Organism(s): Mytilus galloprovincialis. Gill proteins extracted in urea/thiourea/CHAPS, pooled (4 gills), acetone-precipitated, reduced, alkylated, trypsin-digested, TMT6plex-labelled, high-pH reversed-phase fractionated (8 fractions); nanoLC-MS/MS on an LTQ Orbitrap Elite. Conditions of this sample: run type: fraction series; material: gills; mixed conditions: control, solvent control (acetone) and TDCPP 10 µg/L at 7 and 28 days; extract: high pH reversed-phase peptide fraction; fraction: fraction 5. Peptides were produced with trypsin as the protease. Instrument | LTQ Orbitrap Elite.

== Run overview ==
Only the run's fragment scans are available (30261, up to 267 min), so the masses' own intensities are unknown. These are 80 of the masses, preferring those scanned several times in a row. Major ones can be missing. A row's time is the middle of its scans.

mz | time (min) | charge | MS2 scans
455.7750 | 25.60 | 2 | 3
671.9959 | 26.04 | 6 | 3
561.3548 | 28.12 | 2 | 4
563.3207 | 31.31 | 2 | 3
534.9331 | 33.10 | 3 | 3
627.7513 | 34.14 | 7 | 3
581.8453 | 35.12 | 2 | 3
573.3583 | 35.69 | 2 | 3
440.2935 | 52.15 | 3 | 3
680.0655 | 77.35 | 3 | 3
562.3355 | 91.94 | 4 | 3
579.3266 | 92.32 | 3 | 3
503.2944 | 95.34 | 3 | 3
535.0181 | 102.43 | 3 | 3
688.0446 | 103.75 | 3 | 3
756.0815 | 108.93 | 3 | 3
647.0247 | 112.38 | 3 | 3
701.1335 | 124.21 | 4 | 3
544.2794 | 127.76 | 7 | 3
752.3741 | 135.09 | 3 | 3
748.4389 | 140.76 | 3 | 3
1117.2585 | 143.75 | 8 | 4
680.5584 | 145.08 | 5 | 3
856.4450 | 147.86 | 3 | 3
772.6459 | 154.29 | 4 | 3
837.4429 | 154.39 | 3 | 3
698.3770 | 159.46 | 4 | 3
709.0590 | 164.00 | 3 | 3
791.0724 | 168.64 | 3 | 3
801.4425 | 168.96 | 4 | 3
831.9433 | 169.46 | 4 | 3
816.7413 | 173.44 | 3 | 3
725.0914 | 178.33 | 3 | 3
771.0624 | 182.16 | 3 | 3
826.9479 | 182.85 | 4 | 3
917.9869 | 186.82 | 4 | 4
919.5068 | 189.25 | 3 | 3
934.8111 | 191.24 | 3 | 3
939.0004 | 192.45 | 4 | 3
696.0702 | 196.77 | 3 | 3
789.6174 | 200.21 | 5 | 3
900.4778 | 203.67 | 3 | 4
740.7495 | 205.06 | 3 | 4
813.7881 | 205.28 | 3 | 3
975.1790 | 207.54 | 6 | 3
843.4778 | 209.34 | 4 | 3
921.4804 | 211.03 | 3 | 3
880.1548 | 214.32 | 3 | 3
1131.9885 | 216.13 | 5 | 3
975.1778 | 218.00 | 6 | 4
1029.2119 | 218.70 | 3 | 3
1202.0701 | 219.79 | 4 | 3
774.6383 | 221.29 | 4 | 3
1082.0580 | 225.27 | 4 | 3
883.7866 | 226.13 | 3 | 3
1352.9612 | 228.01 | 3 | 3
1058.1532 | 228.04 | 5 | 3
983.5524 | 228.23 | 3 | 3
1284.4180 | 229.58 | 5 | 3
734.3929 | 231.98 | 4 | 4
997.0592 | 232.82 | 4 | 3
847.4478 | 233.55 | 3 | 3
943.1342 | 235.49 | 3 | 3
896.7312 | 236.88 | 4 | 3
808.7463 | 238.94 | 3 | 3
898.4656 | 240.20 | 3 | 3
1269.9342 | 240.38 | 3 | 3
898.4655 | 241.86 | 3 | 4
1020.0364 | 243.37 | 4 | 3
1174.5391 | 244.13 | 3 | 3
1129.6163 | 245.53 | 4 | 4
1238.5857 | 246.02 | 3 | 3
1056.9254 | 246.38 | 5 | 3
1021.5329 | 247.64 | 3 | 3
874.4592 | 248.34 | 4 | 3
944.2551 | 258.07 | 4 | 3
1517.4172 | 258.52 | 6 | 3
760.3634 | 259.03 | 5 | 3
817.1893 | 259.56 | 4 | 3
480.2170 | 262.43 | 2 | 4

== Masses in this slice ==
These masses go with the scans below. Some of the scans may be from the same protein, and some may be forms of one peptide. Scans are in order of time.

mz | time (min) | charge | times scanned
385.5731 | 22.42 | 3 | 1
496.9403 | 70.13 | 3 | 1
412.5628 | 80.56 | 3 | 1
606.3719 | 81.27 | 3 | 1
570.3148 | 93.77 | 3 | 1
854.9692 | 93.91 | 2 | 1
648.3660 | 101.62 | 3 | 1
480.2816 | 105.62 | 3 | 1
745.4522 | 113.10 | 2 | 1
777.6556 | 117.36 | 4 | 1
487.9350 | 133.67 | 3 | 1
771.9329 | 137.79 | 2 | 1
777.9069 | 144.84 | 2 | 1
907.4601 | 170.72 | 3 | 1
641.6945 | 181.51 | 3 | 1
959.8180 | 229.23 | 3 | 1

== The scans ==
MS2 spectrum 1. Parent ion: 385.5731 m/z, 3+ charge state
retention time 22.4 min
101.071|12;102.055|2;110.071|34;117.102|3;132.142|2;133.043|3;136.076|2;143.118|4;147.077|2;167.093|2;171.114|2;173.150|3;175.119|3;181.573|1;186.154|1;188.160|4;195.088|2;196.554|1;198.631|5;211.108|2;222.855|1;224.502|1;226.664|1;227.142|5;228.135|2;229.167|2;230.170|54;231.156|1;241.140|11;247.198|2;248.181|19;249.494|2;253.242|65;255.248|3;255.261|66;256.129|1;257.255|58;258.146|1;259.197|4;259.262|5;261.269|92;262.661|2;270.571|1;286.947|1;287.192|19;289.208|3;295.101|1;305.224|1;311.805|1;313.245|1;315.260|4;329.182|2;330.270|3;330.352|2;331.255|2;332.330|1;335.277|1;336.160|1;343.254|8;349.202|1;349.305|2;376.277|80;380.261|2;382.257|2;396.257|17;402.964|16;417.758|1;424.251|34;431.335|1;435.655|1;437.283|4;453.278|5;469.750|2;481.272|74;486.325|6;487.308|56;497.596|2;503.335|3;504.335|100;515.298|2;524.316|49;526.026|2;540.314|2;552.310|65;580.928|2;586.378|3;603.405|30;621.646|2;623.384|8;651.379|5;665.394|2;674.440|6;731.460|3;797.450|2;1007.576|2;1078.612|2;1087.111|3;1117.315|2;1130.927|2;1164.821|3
Candidates, best first:
1. (tmt)-GHGAVQK(tmt) - 99%
Annotated peaks: 101.07 [imm(Q)], 110.07 [imm(H)], 143.12 [AV-CO internal], 167.09 [HG-CO internal], 171.11 [AV internal], 195.09 [HG internal], 228.14 [VQ internal], 230.17 [intact tag], 241.14 [b3++], 259.20 [a1], 287.19 [b1], 376.28 [y1], 396.26 [a2], 424.25 [b2], 453.28 [a3], 481.27 [b3], 486.33 [y2-H2O], 487.31 [y2-NH3], 504.34 [y2], 524.32 [a4], 552.31 [b4], 586.38 [y3-NH3], 603.41 [y3], 623.38 [a5], 651.38 [b5], 674.44 [y4], 731.46 [y5]

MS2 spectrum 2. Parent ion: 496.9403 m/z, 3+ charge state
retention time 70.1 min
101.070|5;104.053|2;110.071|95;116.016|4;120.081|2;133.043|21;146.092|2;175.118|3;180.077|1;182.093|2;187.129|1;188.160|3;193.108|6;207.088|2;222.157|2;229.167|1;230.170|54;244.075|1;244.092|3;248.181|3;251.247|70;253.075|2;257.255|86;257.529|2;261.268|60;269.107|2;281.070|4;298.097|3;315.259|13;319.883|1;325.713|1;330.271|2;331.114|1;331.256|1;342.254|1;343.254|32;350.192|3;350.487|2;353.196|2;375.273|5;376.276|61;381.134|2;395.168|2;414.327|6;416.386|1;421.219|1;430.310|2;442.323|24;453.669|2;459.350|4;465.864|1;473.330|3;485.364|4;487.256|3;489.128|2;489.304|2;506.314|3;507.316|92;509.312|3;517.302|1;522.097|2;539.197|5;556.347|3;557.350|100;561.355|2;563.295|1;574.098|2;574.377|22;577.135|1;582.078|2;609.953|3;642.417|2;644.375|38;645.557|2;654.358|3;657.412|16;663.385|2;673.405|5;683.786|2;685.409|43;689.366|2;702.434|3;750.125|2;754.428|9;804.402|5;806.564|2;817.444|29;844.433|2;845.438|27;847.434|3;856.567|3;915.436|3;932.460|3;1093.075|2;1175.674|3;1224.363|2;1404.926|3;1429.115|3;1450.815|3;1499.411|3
Candidates, best first:
1. (tmt)-LVDQC(cam)HMK(tmt) - 99%
Annotated peaks: 101.07 [imm(Q)], 104.05 [imm(M)], 110.07 [imm(H)], 133.04 [imm(C(cam))], 230.17 [intact tag], 244.09 [DQ internal], 269.11 [HM internal], 298.10 [C(cam)H internal], 315.26 [a1], 343.25 [b1], 376.28 [y1], 414.33 [a2], 442.32 [b2], 489.30 [y2-H2O], 507.32 [y2], 557.35 [b3], 644.38 [y3], 657.41 [a4], 685.41 [b4], 804.40 [y4], 817.44 [a5], 845.44 [b5], 915.44 [y5-NH3], 932.46 [y5]

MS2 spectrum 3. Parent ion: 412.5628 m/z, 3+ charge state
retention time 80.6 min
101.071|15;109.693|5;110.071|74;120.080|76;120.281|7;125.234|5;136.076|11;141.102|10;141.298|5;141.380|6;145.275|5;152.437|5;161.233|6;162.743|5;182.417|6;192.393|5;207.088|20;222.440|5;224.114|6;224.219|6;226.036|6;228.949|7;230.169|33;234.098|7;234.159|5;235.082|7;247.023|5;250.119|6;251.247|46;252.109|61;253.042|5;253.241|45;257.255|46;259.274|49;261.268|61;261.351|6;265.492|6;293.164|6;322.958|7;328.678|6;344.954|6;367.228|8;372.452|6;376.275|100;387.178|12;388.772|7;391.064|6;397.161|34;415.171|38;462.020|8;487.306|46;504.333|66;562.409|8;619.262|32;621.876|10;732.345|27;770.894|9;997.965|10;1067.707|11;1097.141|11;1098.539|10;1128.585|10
Candidates, best first:
1. HNYFGLQK(tmt) - 99%
Annotated peaks: 101.07 [imm(Q)], 110.07 [imm(H)], 120.08 [imm(F)], 136.08 [imm(Y)], 224.11 [a2], 230.17 [intact tag], 234.10 [b2-H2O], 235.08 [b2-NH3], 252.11 [b2], 376.28 [y1], 387.18 [a3], 397.16 [b3-H2O], 415.17 [b3], 487.31 [y2-NH3], 504.33 [y2], 619.26 [b5], 732.35 [b6]

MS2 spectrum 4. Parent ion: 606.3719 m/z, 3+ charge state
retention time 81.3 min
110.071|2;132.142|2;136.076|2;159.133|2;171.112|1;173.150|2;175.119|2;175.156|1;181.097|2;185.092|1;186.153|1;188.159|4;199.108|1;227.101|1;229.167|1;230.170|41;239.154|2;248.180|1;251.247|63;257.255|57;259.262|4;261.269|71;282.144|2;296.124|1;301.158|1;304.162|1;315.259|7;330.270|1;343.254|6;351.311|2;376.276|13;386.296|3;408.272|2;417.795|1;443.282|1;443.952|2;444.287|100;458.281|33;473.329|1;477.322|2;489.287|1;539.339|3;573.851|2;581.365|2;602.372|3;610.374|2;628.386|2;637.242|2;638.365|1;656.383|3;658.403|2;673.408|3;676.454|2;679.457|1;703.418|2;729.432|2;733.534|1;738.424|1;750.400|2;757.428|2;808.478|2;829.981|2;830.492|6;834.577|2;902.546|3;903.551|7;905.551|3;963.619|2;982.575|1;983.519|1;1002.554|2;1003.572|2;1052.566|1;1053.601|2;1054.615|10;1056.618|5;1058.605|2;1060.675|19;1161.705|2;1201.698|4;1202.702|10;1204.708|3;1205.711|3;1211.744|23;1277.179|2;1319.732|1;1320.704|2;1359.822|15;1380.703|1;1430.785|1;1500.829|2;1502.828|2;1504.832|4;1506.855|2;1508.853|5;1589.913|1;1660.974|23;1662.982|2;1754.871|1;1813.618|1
Candidates, best first:
1. (tmt)-LDPTTPETK(tmt)K(tmt) - 99%
Annotated peaks: 230.17 [intact tag], 315.26 [a1], 343.25 [b1], 376.28 [y1], 417.80 [y3++], 458.28 [b2], 581.37 [y6++], 628.39 [a4], 638.37 [b4-H2O], 656.38 [b4], 729.43 [a5], 733.53 [y2], 757.43 [b5], 834.58 [y3], 963.62 [y4], 983.52 [b7], 1060.68 [y5], 1359.82 [y8]

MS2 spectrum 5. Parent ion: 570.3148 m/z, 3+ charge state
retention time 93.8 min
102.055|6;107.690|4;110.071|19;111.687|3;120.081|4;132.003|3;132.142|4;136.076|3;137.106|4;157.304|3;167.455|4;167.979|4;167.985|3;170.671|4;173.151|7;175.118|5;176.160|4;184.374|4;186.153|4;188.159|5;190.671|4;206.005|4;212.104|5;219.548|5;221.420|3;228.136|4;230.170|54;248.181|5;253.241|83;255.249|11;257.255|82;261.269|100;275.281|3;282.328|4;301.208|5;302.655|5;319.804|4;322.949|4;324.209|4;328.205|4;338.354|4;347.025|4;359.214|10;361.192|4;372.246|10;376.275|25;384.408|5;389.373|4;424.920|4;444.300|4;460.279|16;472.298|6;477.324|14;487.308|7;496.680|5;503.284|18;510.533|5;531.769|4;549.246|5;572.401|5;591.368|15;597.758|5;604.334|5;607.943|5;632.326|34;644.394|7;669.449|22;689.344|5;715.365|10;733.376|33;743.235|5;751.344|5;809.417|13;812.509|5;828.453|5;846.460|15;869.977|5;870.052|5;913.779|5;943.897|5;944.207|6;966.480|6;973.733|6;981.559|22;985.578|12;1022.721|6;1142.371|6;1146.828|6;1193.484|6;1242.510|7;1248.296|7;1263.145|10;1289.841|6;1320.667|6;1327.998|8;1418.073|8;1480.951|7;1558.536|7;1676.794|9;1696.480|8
Candidates, best first:
1. (tmt)-AAMETINSASQK(tmt) - 50%
2. (tmt)-AAMETLNSASQK(tmt) - 50%
I/L variants: identical fragment masses.
Annotated peaks (best match): 102.06 [imm(E)], 230.17 [intact tag], 301.21 [b1], 372.25 [b2], 376.28 [y1], 487.31 [y2-NH3], 503.28 [b3], 591.37 [y3], 604.33 [a4], 632.33 [b4], 644.39 [y4-H2O], 715.37 [b5-H2O], 733.38 [b5], 828.45 [b6-H2O], 846.46 [b6], 1320.67 [y10-NH3]

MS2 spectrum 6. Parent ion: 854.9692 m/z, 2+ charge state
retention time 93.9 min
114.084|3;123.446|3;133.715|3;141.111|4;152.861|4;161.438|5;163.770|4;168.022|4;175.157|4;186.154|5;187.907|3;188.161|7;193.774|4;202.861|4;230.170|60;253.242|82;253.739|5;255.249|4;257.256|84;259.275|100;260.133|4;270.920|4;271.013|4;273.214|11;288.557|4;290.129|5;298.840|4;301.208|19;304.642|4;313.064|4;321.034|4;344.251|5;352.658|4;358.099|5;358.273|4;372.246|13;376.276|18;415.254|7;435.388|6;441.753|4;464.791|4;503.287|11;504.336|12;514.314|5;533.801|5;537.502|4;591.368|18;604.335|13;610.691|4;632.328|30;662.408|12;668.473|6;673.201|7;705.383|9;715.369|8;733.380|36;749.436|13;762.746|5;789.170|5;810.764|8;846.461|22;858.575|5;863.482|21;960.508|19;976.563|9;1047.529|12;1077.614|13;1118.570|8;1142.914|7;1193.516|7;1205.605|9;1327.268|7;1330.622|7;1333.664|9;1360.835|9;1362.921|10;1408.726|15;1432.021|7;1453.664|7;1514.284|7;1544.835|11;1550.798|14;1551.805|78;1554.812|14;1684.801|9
Candidates, best first:
1. (tmt)-AAMETINSASQK(tmt) - 50%
2. (tmt)-AAMETLNSASQK(tmt) - 50%
I/L variants: identical fragment masses.
Annotated peaks (best match): 230.17 [intact tag], 273.21 [a1], 301.21 [b1], 344.25 [a2], 372.25 [b2], 376.28 [y1], 503.29 [b3], 504.34 [y2], 591.37 [y3], 604.34 [a4], 632.33 [b4], 662.41 [y4], 705.38 [a5], 715.37 [b5-H2O], 733.38 [b5], 749.44 [y5], 846.46 [b6], 863.48 [y6], 960.51 [b7], 976.56 [y7], 1047.53 [b8], 1077.61 [y8], 1118.57 [b9], 1205.61 [b10], 1333.66 [b11], 1408.73 [y11]

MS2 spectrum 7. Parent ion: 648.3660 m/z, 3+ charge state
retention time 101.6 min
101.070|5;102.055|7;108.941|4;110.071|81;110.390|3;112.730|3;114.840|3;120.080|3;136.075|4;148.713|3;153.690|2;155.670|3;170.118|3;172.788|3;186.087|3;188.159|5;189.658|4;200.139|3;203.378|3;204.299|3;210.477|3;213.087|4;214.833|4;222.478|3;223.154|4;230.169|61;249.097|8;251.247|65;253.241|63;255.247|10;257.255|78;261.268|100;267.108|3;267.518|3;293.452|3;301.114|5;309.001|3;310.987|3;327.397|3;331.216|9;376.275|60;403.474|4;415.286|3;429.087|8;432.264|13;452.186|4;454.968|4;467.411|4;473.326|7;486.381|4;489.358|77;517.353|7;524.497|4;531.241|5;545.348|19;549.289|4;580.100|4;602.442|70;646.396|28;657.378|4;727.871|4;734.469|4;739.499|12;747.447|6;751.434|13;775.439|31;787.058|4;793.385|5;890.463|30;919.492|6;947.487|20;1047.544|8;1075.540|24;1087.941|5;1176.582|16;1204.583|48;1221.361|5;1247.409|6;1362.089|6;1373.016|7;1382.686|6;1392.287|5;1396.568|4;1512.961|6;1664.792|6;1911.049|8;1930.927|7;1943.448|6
Candidates, best first:
1. (tmt)-TTLTEN(deam)GQEHLLK(tmt) - 99%
Annotated peaks: 101.07 [imm(Q)], 102.06 [imm(E)], 110.07 [imm(H)], 186.09 [GQ internal], 230.17 [intact tag], 249.10 [EH-H2O internal], 267.11 [EH internal], 301.11 [N(deam)GQ internal], 331.22 [b1], 376.28 [y1], 432.26 [b2], 452.19 [GQEH internal], 489.36 [y2], 517.35 [a3], 545.35 [b3], 602.44 [y3], 646.40 [b4], 727.87 [b11++], 739.50 [y4], 747.45 [a5], 775.44 [b5], 890.46 [b6], 919.49 [a7], 947.49 [b7], 1047.54 [a8], 1075.54 [b8], 1204.58 [b9]

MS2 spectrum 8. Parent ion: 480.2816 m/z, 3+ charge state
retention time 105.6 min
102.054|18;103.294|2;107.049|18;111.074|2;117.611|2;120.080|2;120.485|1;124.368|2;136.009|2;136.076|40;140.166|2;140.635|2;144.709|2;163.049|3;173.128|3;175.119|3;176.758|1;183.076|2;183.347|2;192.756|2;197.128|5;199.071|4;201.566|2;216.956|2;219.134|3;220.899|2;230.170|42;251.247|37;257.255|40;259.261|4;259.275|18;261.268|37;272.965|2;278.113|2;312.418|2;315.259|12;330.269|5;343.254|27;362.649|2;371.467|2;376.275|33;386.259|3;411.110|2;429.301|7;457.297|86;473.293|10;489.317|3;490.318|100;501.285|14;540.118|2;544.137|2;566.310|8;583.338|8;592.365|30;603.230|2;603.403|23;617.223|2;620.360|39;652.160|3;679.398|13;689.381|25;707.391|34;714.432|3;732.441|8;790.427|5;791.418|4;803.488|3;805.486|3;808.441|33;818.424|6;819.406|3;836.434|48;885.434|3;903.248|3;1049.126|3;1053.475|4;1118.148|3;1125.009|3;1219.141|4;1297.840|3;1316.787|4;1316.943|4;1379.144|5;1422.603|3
Candidates, best first:
1. (tmt)-LNYSEINK(tmt) - 98%
Annotated peaks: 102.05 [imm(E)], 136.08 [imm(Y)], 230.17 [intact tag], 278.11 [NY internal], 315.26 [a1], 343.25 [b1], 376.28 [y1], 429.30 [a2], 457.30 [b2], 473.29 [y2-NH3], 490.32 [y2], 592.37 [a3], 603.40 [y3], 620.36 [b3], 679.40 [a4], 689.38 [b4-H2O], 707.39 [b4], 714.43 [y4-H2O], 732.44 [y4], 808.44 [a5], 818.42 [b5-H2O], 819.41 [b5-NH3], 836.43 [b5]

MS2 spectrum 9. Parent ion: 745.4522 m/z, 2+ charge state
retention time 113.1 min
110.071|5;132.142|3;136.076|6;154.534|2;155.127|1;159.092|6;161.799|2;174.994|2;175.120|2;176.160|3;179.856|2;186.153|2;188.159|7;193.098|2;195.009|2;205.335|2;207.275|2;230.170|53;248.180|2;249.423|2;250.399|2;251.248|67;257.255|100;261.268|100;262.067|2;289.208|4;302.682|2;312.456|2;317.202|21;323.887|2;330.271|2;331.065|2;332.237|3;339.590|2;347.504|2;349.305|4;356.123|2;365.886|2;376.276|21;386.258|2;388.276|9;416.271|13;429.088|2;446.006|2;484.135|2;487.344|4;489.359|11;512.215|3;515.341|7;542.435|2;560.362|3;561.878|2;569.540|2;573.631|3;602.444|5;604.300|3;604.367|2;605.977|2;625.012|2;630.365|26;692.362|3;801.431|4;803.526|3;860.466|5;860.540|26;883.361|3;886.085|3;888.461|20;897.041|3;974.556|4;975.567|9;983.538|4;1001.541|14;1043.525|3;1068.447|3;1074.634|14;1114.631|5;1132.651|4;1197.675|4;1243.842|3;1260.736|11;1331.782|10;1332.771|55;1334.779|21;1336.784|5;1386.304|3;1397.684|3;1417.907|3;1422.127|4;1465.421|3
Candidates, best first:
1. (tmt)-SVVDGGGSILK(tmt) - 99%
Annotated peaks: 230.17 [intact tag], 289.21 [a1], 317.20 [b1], 376.28 [y1], 388.28 [a2], 416.27 [b2], 487.34 [a3], 489.36 [y2], 515.34 [b3], 602.44 [y3], 630.37 [b4], 801.43 [b7], 803.53 [y6], 860.47 [a8], 860.54 [y7], 888.46 [b8], 975.57 [y8], 983.54 [b9-H2O], 1001.54 [b9], 1074.63 [y9], 1114.63 [b10]

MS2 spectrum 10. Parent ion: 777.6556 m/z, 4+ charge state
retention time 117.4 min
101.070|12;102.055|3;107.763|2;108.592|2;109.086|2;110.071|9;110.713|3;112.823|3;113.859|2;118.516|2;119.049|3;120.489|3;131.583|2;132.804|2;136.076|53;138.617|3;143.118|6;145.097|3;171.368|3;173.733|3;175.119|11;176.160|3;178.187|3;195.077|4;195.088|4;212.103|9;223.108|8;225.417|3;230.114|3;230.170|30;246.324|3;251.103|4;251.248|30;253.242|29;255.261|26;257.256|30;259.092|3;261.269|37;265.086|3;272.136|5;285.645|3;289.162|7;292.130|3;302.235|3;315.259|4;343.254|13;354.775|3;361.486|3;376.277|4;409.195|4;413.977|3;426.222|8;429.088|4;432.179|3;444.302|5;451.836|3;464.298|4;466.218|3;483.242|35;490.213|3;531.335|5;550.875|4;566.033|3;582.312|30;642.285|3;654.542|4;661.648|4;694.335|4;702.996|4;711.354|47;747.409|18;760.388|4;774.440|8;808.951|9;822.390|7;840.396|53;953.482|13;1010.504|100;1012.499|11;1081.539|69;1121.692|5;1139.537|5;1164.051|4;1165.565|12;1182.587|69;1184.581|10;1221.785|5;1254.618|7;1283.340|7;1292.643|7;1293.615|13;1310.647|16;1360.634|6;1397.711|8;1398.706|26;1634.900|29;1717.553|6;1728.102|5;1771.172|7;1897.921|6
Candidates, best first:
1. (tmt)-ITSTDK(tmt)DTLNSYQTAGLEEVGHNR - 99%
Annotated peaks: 101.07 [imm(Q)], 102.06 [imm(E)], 110.07 [imm(H)], 136.08 [imm(Y)], 175.12 [y1], 195.09 [GH internal], 212.10 [QT-H2O internal], 223.11 [SY-CO internal], 230.11 [QT internal], 230.17 [intact tag], 251.10 [SY internal], 259.09 [EE internal], 272.14 [y2-NH3], 289.16 [y2], 292.13 [YQ internal], 315.26 [a1], 343.25 [b1], 409.20 [y3-NH3], 426.22 [y3], 444.30 [b2], 466.22 [y4-NH3], 483.24 [y4], 531.34 [b3], 582.31 [y5], 711.35 [y6], 747.41 [b5], 774.44 [b10++], 808.95 [b11-H2O++], 822.39 [y7-H2O], 840.40 [y7], 953.48 [y8], 1010.50 [y9], 1081.54 [y10], 1165.57 [y11-NH3], 1182.59 [y11], 1292.64 [y12-H2O], 1293.62 [y12-NH3], 1310.65 [y12], 1634.90 [b11]

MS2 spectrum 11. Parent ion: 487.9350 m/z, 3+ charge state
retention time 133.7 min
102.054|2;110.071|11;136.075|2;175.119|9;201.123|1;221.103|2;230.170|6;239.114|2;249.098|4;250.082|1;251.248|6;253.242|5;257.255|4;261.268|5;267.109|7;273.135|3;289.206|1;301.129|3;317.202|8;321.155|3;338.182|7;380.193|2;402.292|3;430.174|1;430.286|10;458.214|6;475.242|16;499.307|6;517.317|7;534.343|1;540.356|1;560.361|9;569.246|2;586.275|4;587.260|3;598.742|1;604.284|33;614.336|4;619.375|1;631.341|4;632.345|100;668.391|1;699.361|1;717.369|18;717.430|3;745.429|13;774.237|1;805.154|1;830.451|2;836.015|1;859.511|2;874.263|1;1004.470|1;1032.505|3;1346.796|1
Candidates, best first:
1. (tmt)-SLSDLIEHYR - 99%
Annotated peaks: 102.05 [imm(E)], 110.07 [imm(H)], 136.08 [imm(Y)], 175.12 [y1], 201.12 [LS internal], 230.17 [intact tag], 239.11 [EH-CO internal], 249.10 [EH-H2O internal], 267.11 [EH internal], 273.14 [HY-CO internal], 289.21 [a1], 301.13 [HY internal], 317.20 [b1], 321.16 [y2-NH3], 338.18 [y2], 380.19 [IEH internal], 402.29 [a2], 430.17 [EHY internal], 430.29 [b2], 458.21 [y3-NH3], 475.24 [y3], 499.31 [b3-H2O], 517.32 [b3], 586.28 [y4-H2O], 587.26 [y4-NH3], 604.28 [y4], 614.34 [b4-H2O], 632.35 [b4], 699.36 [y5-H2O], 717.37 [y5], 717.43 [a5], 745.43 [b5], 830.45 [y6], 1032.51 [y8]

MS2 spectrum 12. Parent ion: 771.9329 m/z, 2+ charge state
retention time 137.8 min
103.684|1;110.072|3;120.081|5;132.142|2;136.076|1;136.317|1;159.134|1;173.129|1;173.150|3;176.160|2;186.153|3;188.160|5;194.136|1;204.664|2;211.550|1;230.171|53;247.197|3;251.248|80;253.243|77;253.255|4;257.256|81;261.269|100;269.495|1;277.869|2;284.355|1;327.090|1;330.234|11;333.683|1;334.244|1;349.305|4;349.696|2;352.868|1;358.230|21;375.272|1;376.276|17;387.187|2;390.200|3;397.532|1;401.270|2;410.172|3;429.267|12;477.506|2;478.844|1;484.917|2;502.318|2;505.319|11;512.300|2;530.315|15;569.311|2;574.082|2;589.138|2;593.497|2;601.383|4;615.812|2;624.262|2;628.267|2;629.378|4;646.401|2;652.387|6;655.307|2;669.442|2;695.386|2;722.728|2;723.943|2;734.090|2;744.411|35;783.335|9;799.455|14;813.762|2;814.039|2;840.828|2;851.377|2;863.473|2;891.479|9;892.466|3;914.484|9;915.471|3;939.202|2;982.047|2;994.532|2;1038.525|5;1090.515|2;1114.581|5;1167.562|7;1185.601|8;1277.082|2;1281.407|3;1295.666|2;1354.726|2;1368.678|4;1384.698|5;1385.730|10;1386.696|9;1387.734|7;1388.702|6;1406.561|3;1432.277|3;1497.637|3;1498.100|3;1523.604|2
Candidates, best first:
1. (tmt)-QATVDFFEK(tmt) - 99%
Annotated peaks: 120.08 [imm(F)], 230.17 [intact tag], 330.23 [a1], 358.23 [b1], 376.28 [y1], 387.19 [ATVD internal], 401.27 [a2], 410.17 [DFF internal], 429.27 [b2], 502.32 [a3], 505.32 [y2], 512.30 [b3-H2O], 530.32 [b3], 601.38 [a4], 629.38 [b4], 652.39 [y3], 744.41 [b5], 799.46 [y4], 891.48 [b6], 914.48 [y5]

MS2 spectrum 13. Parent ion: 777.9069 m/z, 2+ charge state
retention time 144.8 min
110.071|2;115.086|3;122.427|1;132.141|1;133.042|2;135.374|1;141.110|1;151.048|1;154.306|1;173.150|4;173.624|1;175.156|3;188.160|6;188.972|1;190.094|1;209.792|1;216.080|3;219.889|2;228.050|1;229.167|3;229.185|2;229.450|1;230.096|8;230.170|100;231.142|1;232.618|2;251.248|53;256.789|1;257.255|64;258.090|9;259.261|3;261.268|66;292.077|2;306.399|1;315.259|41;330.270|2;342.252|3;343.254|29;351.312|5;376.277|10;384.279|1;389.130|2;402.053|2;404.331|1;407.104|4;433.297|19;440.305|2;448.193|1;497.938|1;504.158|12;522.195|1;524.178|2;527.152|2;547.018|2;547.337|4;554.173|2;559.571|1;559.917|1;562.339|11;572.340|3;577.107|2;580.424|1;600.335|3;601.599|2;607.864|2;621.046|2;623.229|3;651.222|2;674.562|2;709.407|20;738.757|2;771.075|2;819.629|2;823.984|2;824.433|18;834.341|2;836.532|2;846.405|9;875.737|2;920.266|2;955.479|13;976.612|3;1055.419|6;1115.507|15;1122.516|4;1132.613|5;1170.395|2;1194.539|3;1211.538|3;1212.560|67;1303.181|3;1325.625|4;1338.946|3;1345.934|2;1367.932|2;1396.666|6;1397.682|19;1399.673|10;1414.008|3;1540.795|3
Candidates, best first:
1. (tmt)-LPC(cam)MDFEGK(tmt) - 99%
Annotated peaks: 133.04 [imm(C(cam))], 230.17 [intact tag], 315.26 [a1], 343.25 [b1], 376.28 [y1], 389.13 [PC(cam)M internal], 407.10 [C(cam)MD internal], 433.30 [y2], 440.31 [b2], 504.16 [PC(cam)MD internal], 554.17 [C(cam)MDF internal], 562.34 [y3], 572.34 [a3], 600.34 [b3], 651.22 [PC(cam)MDF internal], 709.41 [y4], 824.43 [y5], 846.41 [b5], 955.48 [y6], 1115.51 [y7], 1122.52 [b7], 1194.54 [y8-H2O], 1212.56 [y8]

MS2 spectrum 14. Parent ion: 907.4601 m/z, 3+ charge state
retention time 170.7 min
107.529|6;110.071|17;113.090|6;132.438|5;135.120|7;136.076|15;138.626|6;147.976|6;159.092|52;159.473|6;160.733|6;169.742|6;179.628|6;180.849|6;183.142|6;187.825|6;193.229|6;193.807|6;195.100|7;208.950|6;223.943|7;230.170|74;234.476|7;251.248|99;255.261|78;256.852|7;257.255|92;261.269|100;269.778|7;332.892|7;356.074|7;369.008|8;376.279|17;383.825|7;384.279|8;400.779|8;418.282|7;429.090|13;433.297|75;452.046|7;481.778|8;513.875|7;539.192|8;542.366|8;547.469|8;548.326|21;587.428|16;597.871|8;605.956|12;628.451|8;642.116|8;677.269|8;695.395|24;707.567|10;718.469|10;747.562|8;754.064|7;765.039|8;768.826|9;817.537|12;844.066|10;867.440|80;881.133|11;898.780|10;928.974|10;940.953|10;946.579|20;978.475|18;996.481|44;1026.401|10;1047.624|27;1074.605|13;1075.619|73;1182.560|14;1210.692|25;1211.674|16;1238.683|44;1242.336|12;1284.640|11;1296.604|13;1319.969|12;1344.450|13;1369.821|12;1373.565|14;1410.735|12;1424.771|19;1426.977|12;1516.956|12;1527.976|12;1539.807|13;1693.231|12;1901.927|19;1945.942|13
Candidates, best first:
1. (tmt)-K(tmt)MVEEYWNWEGDFDGK(tmt) - 99%
Annotated peaks: 136.08 [imm(Y)], 159.09 [imm(W)], 230.17 [intact tag], 376.28 [y1], 433.30 [y2], 548.33 [y3], 587.43 [b1], 695.40 [y4], 718.47 [b2], 817.54 [b3], 867.44 [y6], 946.58 [b4], 978.48 [y7-H2O], 996.48 [y7], 1047.62 [a5], 1075.62 [b5], 1182.56 [y8], 1210.69 [a6], 1238.68 [b6], 1296.60 [y9], 1424.77 [b7]

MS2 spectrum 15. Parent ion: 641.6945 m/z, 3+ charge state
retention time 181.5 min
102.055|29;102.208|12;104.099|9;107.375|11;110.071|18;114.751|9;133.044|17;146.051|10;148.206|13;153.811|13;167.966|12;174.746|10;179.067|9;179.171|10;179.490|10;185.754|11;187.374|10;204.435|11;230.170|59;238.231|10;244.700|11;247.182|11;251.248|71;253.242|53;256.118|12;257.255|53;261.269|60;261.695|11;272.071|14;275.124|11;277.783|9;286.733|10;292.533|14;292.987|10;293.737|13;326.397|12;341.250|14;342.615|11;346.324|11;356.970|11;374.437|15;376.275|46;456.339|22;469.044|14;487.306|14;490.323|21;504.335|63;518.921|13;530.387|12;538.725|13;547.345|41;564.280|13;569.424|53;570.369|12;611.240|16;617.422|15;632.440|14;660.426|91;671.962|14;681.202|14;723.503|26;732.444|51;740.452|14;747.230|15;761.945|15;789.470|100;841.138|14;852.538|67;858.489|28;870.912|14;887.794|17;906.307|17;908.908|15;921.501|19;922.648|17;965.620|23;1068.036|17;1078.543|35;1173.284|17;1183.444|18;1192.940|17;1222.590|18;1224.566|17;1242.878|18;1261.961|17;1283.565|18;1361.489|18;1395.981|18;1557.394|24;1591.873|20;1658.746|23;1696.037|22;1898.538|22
Candidates, best first:
1. (tmt)-LFGLEC(cam)EIDIQK(tmt) - 99%
Annotated peaks: 102.06 [imm(E)], 133.04 [imm(C(cam))], 230.17 [intact tag], 376.28 [y1], 487.31 [y2-NH3], 490.32 [b2], 504.34 [y2], 547.35 [b3], 617.42 [y3], 660.43 [b4], 732.44 [y4], 789.47 [b5], 1078.54 [b7]

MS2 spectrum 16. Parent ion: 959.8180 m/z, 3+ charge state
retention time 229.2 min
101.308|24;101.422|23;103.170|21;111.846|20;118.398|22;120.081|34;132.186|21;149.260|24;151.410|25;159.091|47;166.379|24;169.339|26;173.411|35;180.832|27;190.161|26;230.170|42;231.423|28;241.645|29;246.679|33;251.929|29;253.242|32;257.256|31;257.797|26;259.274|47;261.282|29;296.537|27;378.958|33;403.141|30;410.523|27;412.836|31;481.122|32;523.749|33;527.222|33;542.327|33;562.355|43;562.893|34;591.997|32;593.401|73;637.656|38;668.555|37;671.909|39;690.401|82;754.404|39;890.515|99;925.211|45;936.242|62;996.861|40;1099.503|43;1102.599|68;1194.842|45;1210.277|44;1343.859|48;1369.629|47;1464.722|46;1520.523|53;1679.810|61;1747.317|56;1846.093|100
Candidates, best first:
1. (tmt)-LAFELSPDWQIDYESYEWK(tmt) - 60%
2. none of these - 40%
Annotated peaks: 120.08 [imm(F)], 159.09 [imm(W)], 230.17 [intact tag], 562.36 [y2], 690.40 [b4], 890.52 [b6], 1102.60 [b8]

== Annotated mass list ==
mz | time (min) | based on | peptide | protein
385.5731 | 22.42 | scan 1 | (tmt)-GHGAVQK(tmt) | Large ribosomal subunit protein eL21 (A0A8B6DM16)
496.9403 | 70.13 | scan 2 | (tmt)-LVDQC(cam)HMK(tmt) | protein-glutamine gamma-glutamyltransferase (A0A8B6HHP6)
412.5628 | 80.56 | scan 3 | HNYFGLQK(tmt) | UDP-N-acetylglucosamine diphosphorylase (A0A8B6DNN5)
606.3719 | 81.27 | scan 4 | (tmt)-LDPTTPETK(tmt)K(tmt) | Elongation factor 1-gamma (A0A8B6FH66)
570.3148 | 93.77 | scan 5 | (tmt)-AAMETINSASQK(tmt) (I or L uncertain) | UDP-N-acetylglucosamine diphosphorylase (A0A8B6DNN5)
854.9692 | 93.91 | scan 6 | (tmt)-AAMETINSASQK(tmt) (I or L uncertain) | UDP-N-acetylglucosamine diphosphorylase (A0A8B6DNN5)
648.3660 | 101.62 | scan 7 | (tmt)-TTLTEN(deam)GQEHLLK(tmt) | UDP-N-acetylglucosamine diphosphorylase (A0A8B6DNN5)
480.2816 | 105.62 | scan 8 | (tmt)-LNYSEINK(tmt) | UDP-N-acetylglucosamine diphosphorylase (A0A8B6DNN5)
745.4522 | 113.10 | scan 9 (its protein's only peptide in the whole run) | (tmt)-SVVDGGGSILK(tmt) | Fumarylacetoacetase-like C-terminal domain-containing protein (A0A8B6EHT6) (rests on one peptide)
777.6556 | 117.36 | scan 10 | (tmt)-ITSTDK(tmt)DTLNSYQTAGLEEVGHNR | UDP-N-acetylglucosamine diphosphorylase (A0A8B6DNN5)
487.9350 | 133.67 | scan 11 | (tmt)-SLSDLIEHYR | protein-tyrosine-phosphatase (A0A8B6CWI5)
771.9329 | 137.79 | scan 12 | (tmt)-QATVDFFEK(tmt) | UDP-N-acetylglucosamine diphosphorylase (A0A8B6DNN5)
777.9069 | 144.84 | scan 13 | (tmt)-LPC(cam)MDFEGK(tmt) | UDP-N-acetylglucosamine diphosphorylase (A0A8B6DNN5)
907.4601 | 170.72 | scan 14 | (tmt)-K(tmt)MVEEYWNWEGDFDGK(tmt) | Elongation factor 1-gamma (A0A8B6FH66)
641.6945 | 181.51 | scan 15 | (tmt)-LFGLEC(cam)EIDIQK(tmt) | protein-tyrosine-phosphatase (A0A8B6CWI5)
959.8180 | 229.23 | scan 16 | (tmt)-LAFELSPDWQIDYESYEWK(tmt) (uncertain) | Elongation factor 1-gamma (A0A8B6FH66), if the peptide is right

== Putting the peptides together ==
- Scans 3, 5, 6, 7, 8, 10, 12 and 13: 7 peptides of UDP-N-acetylglucosamine diphosphorylase (MGAL_10B049153, A0A8B6DNN5). These scans cover residues 8-20, 40-47, 51-62, 78-101, 171-187 and 198-206 of its 519 residues.
- Scans 4 and 14: 2 peptides of Elongation factor 1-gamma (MGAL_10B038562, A0A8B6FH66). These scans cover residues 389-413 of its 422 residues. Scan 16 may belong here too.
- Scans 11 and 15: 2 peptides of protein-tyrosine-phosphatase (MGAL_10B073962, A0A8B6CWI5). These scans cover residues 102-111 and 404-415 of its 519 residues.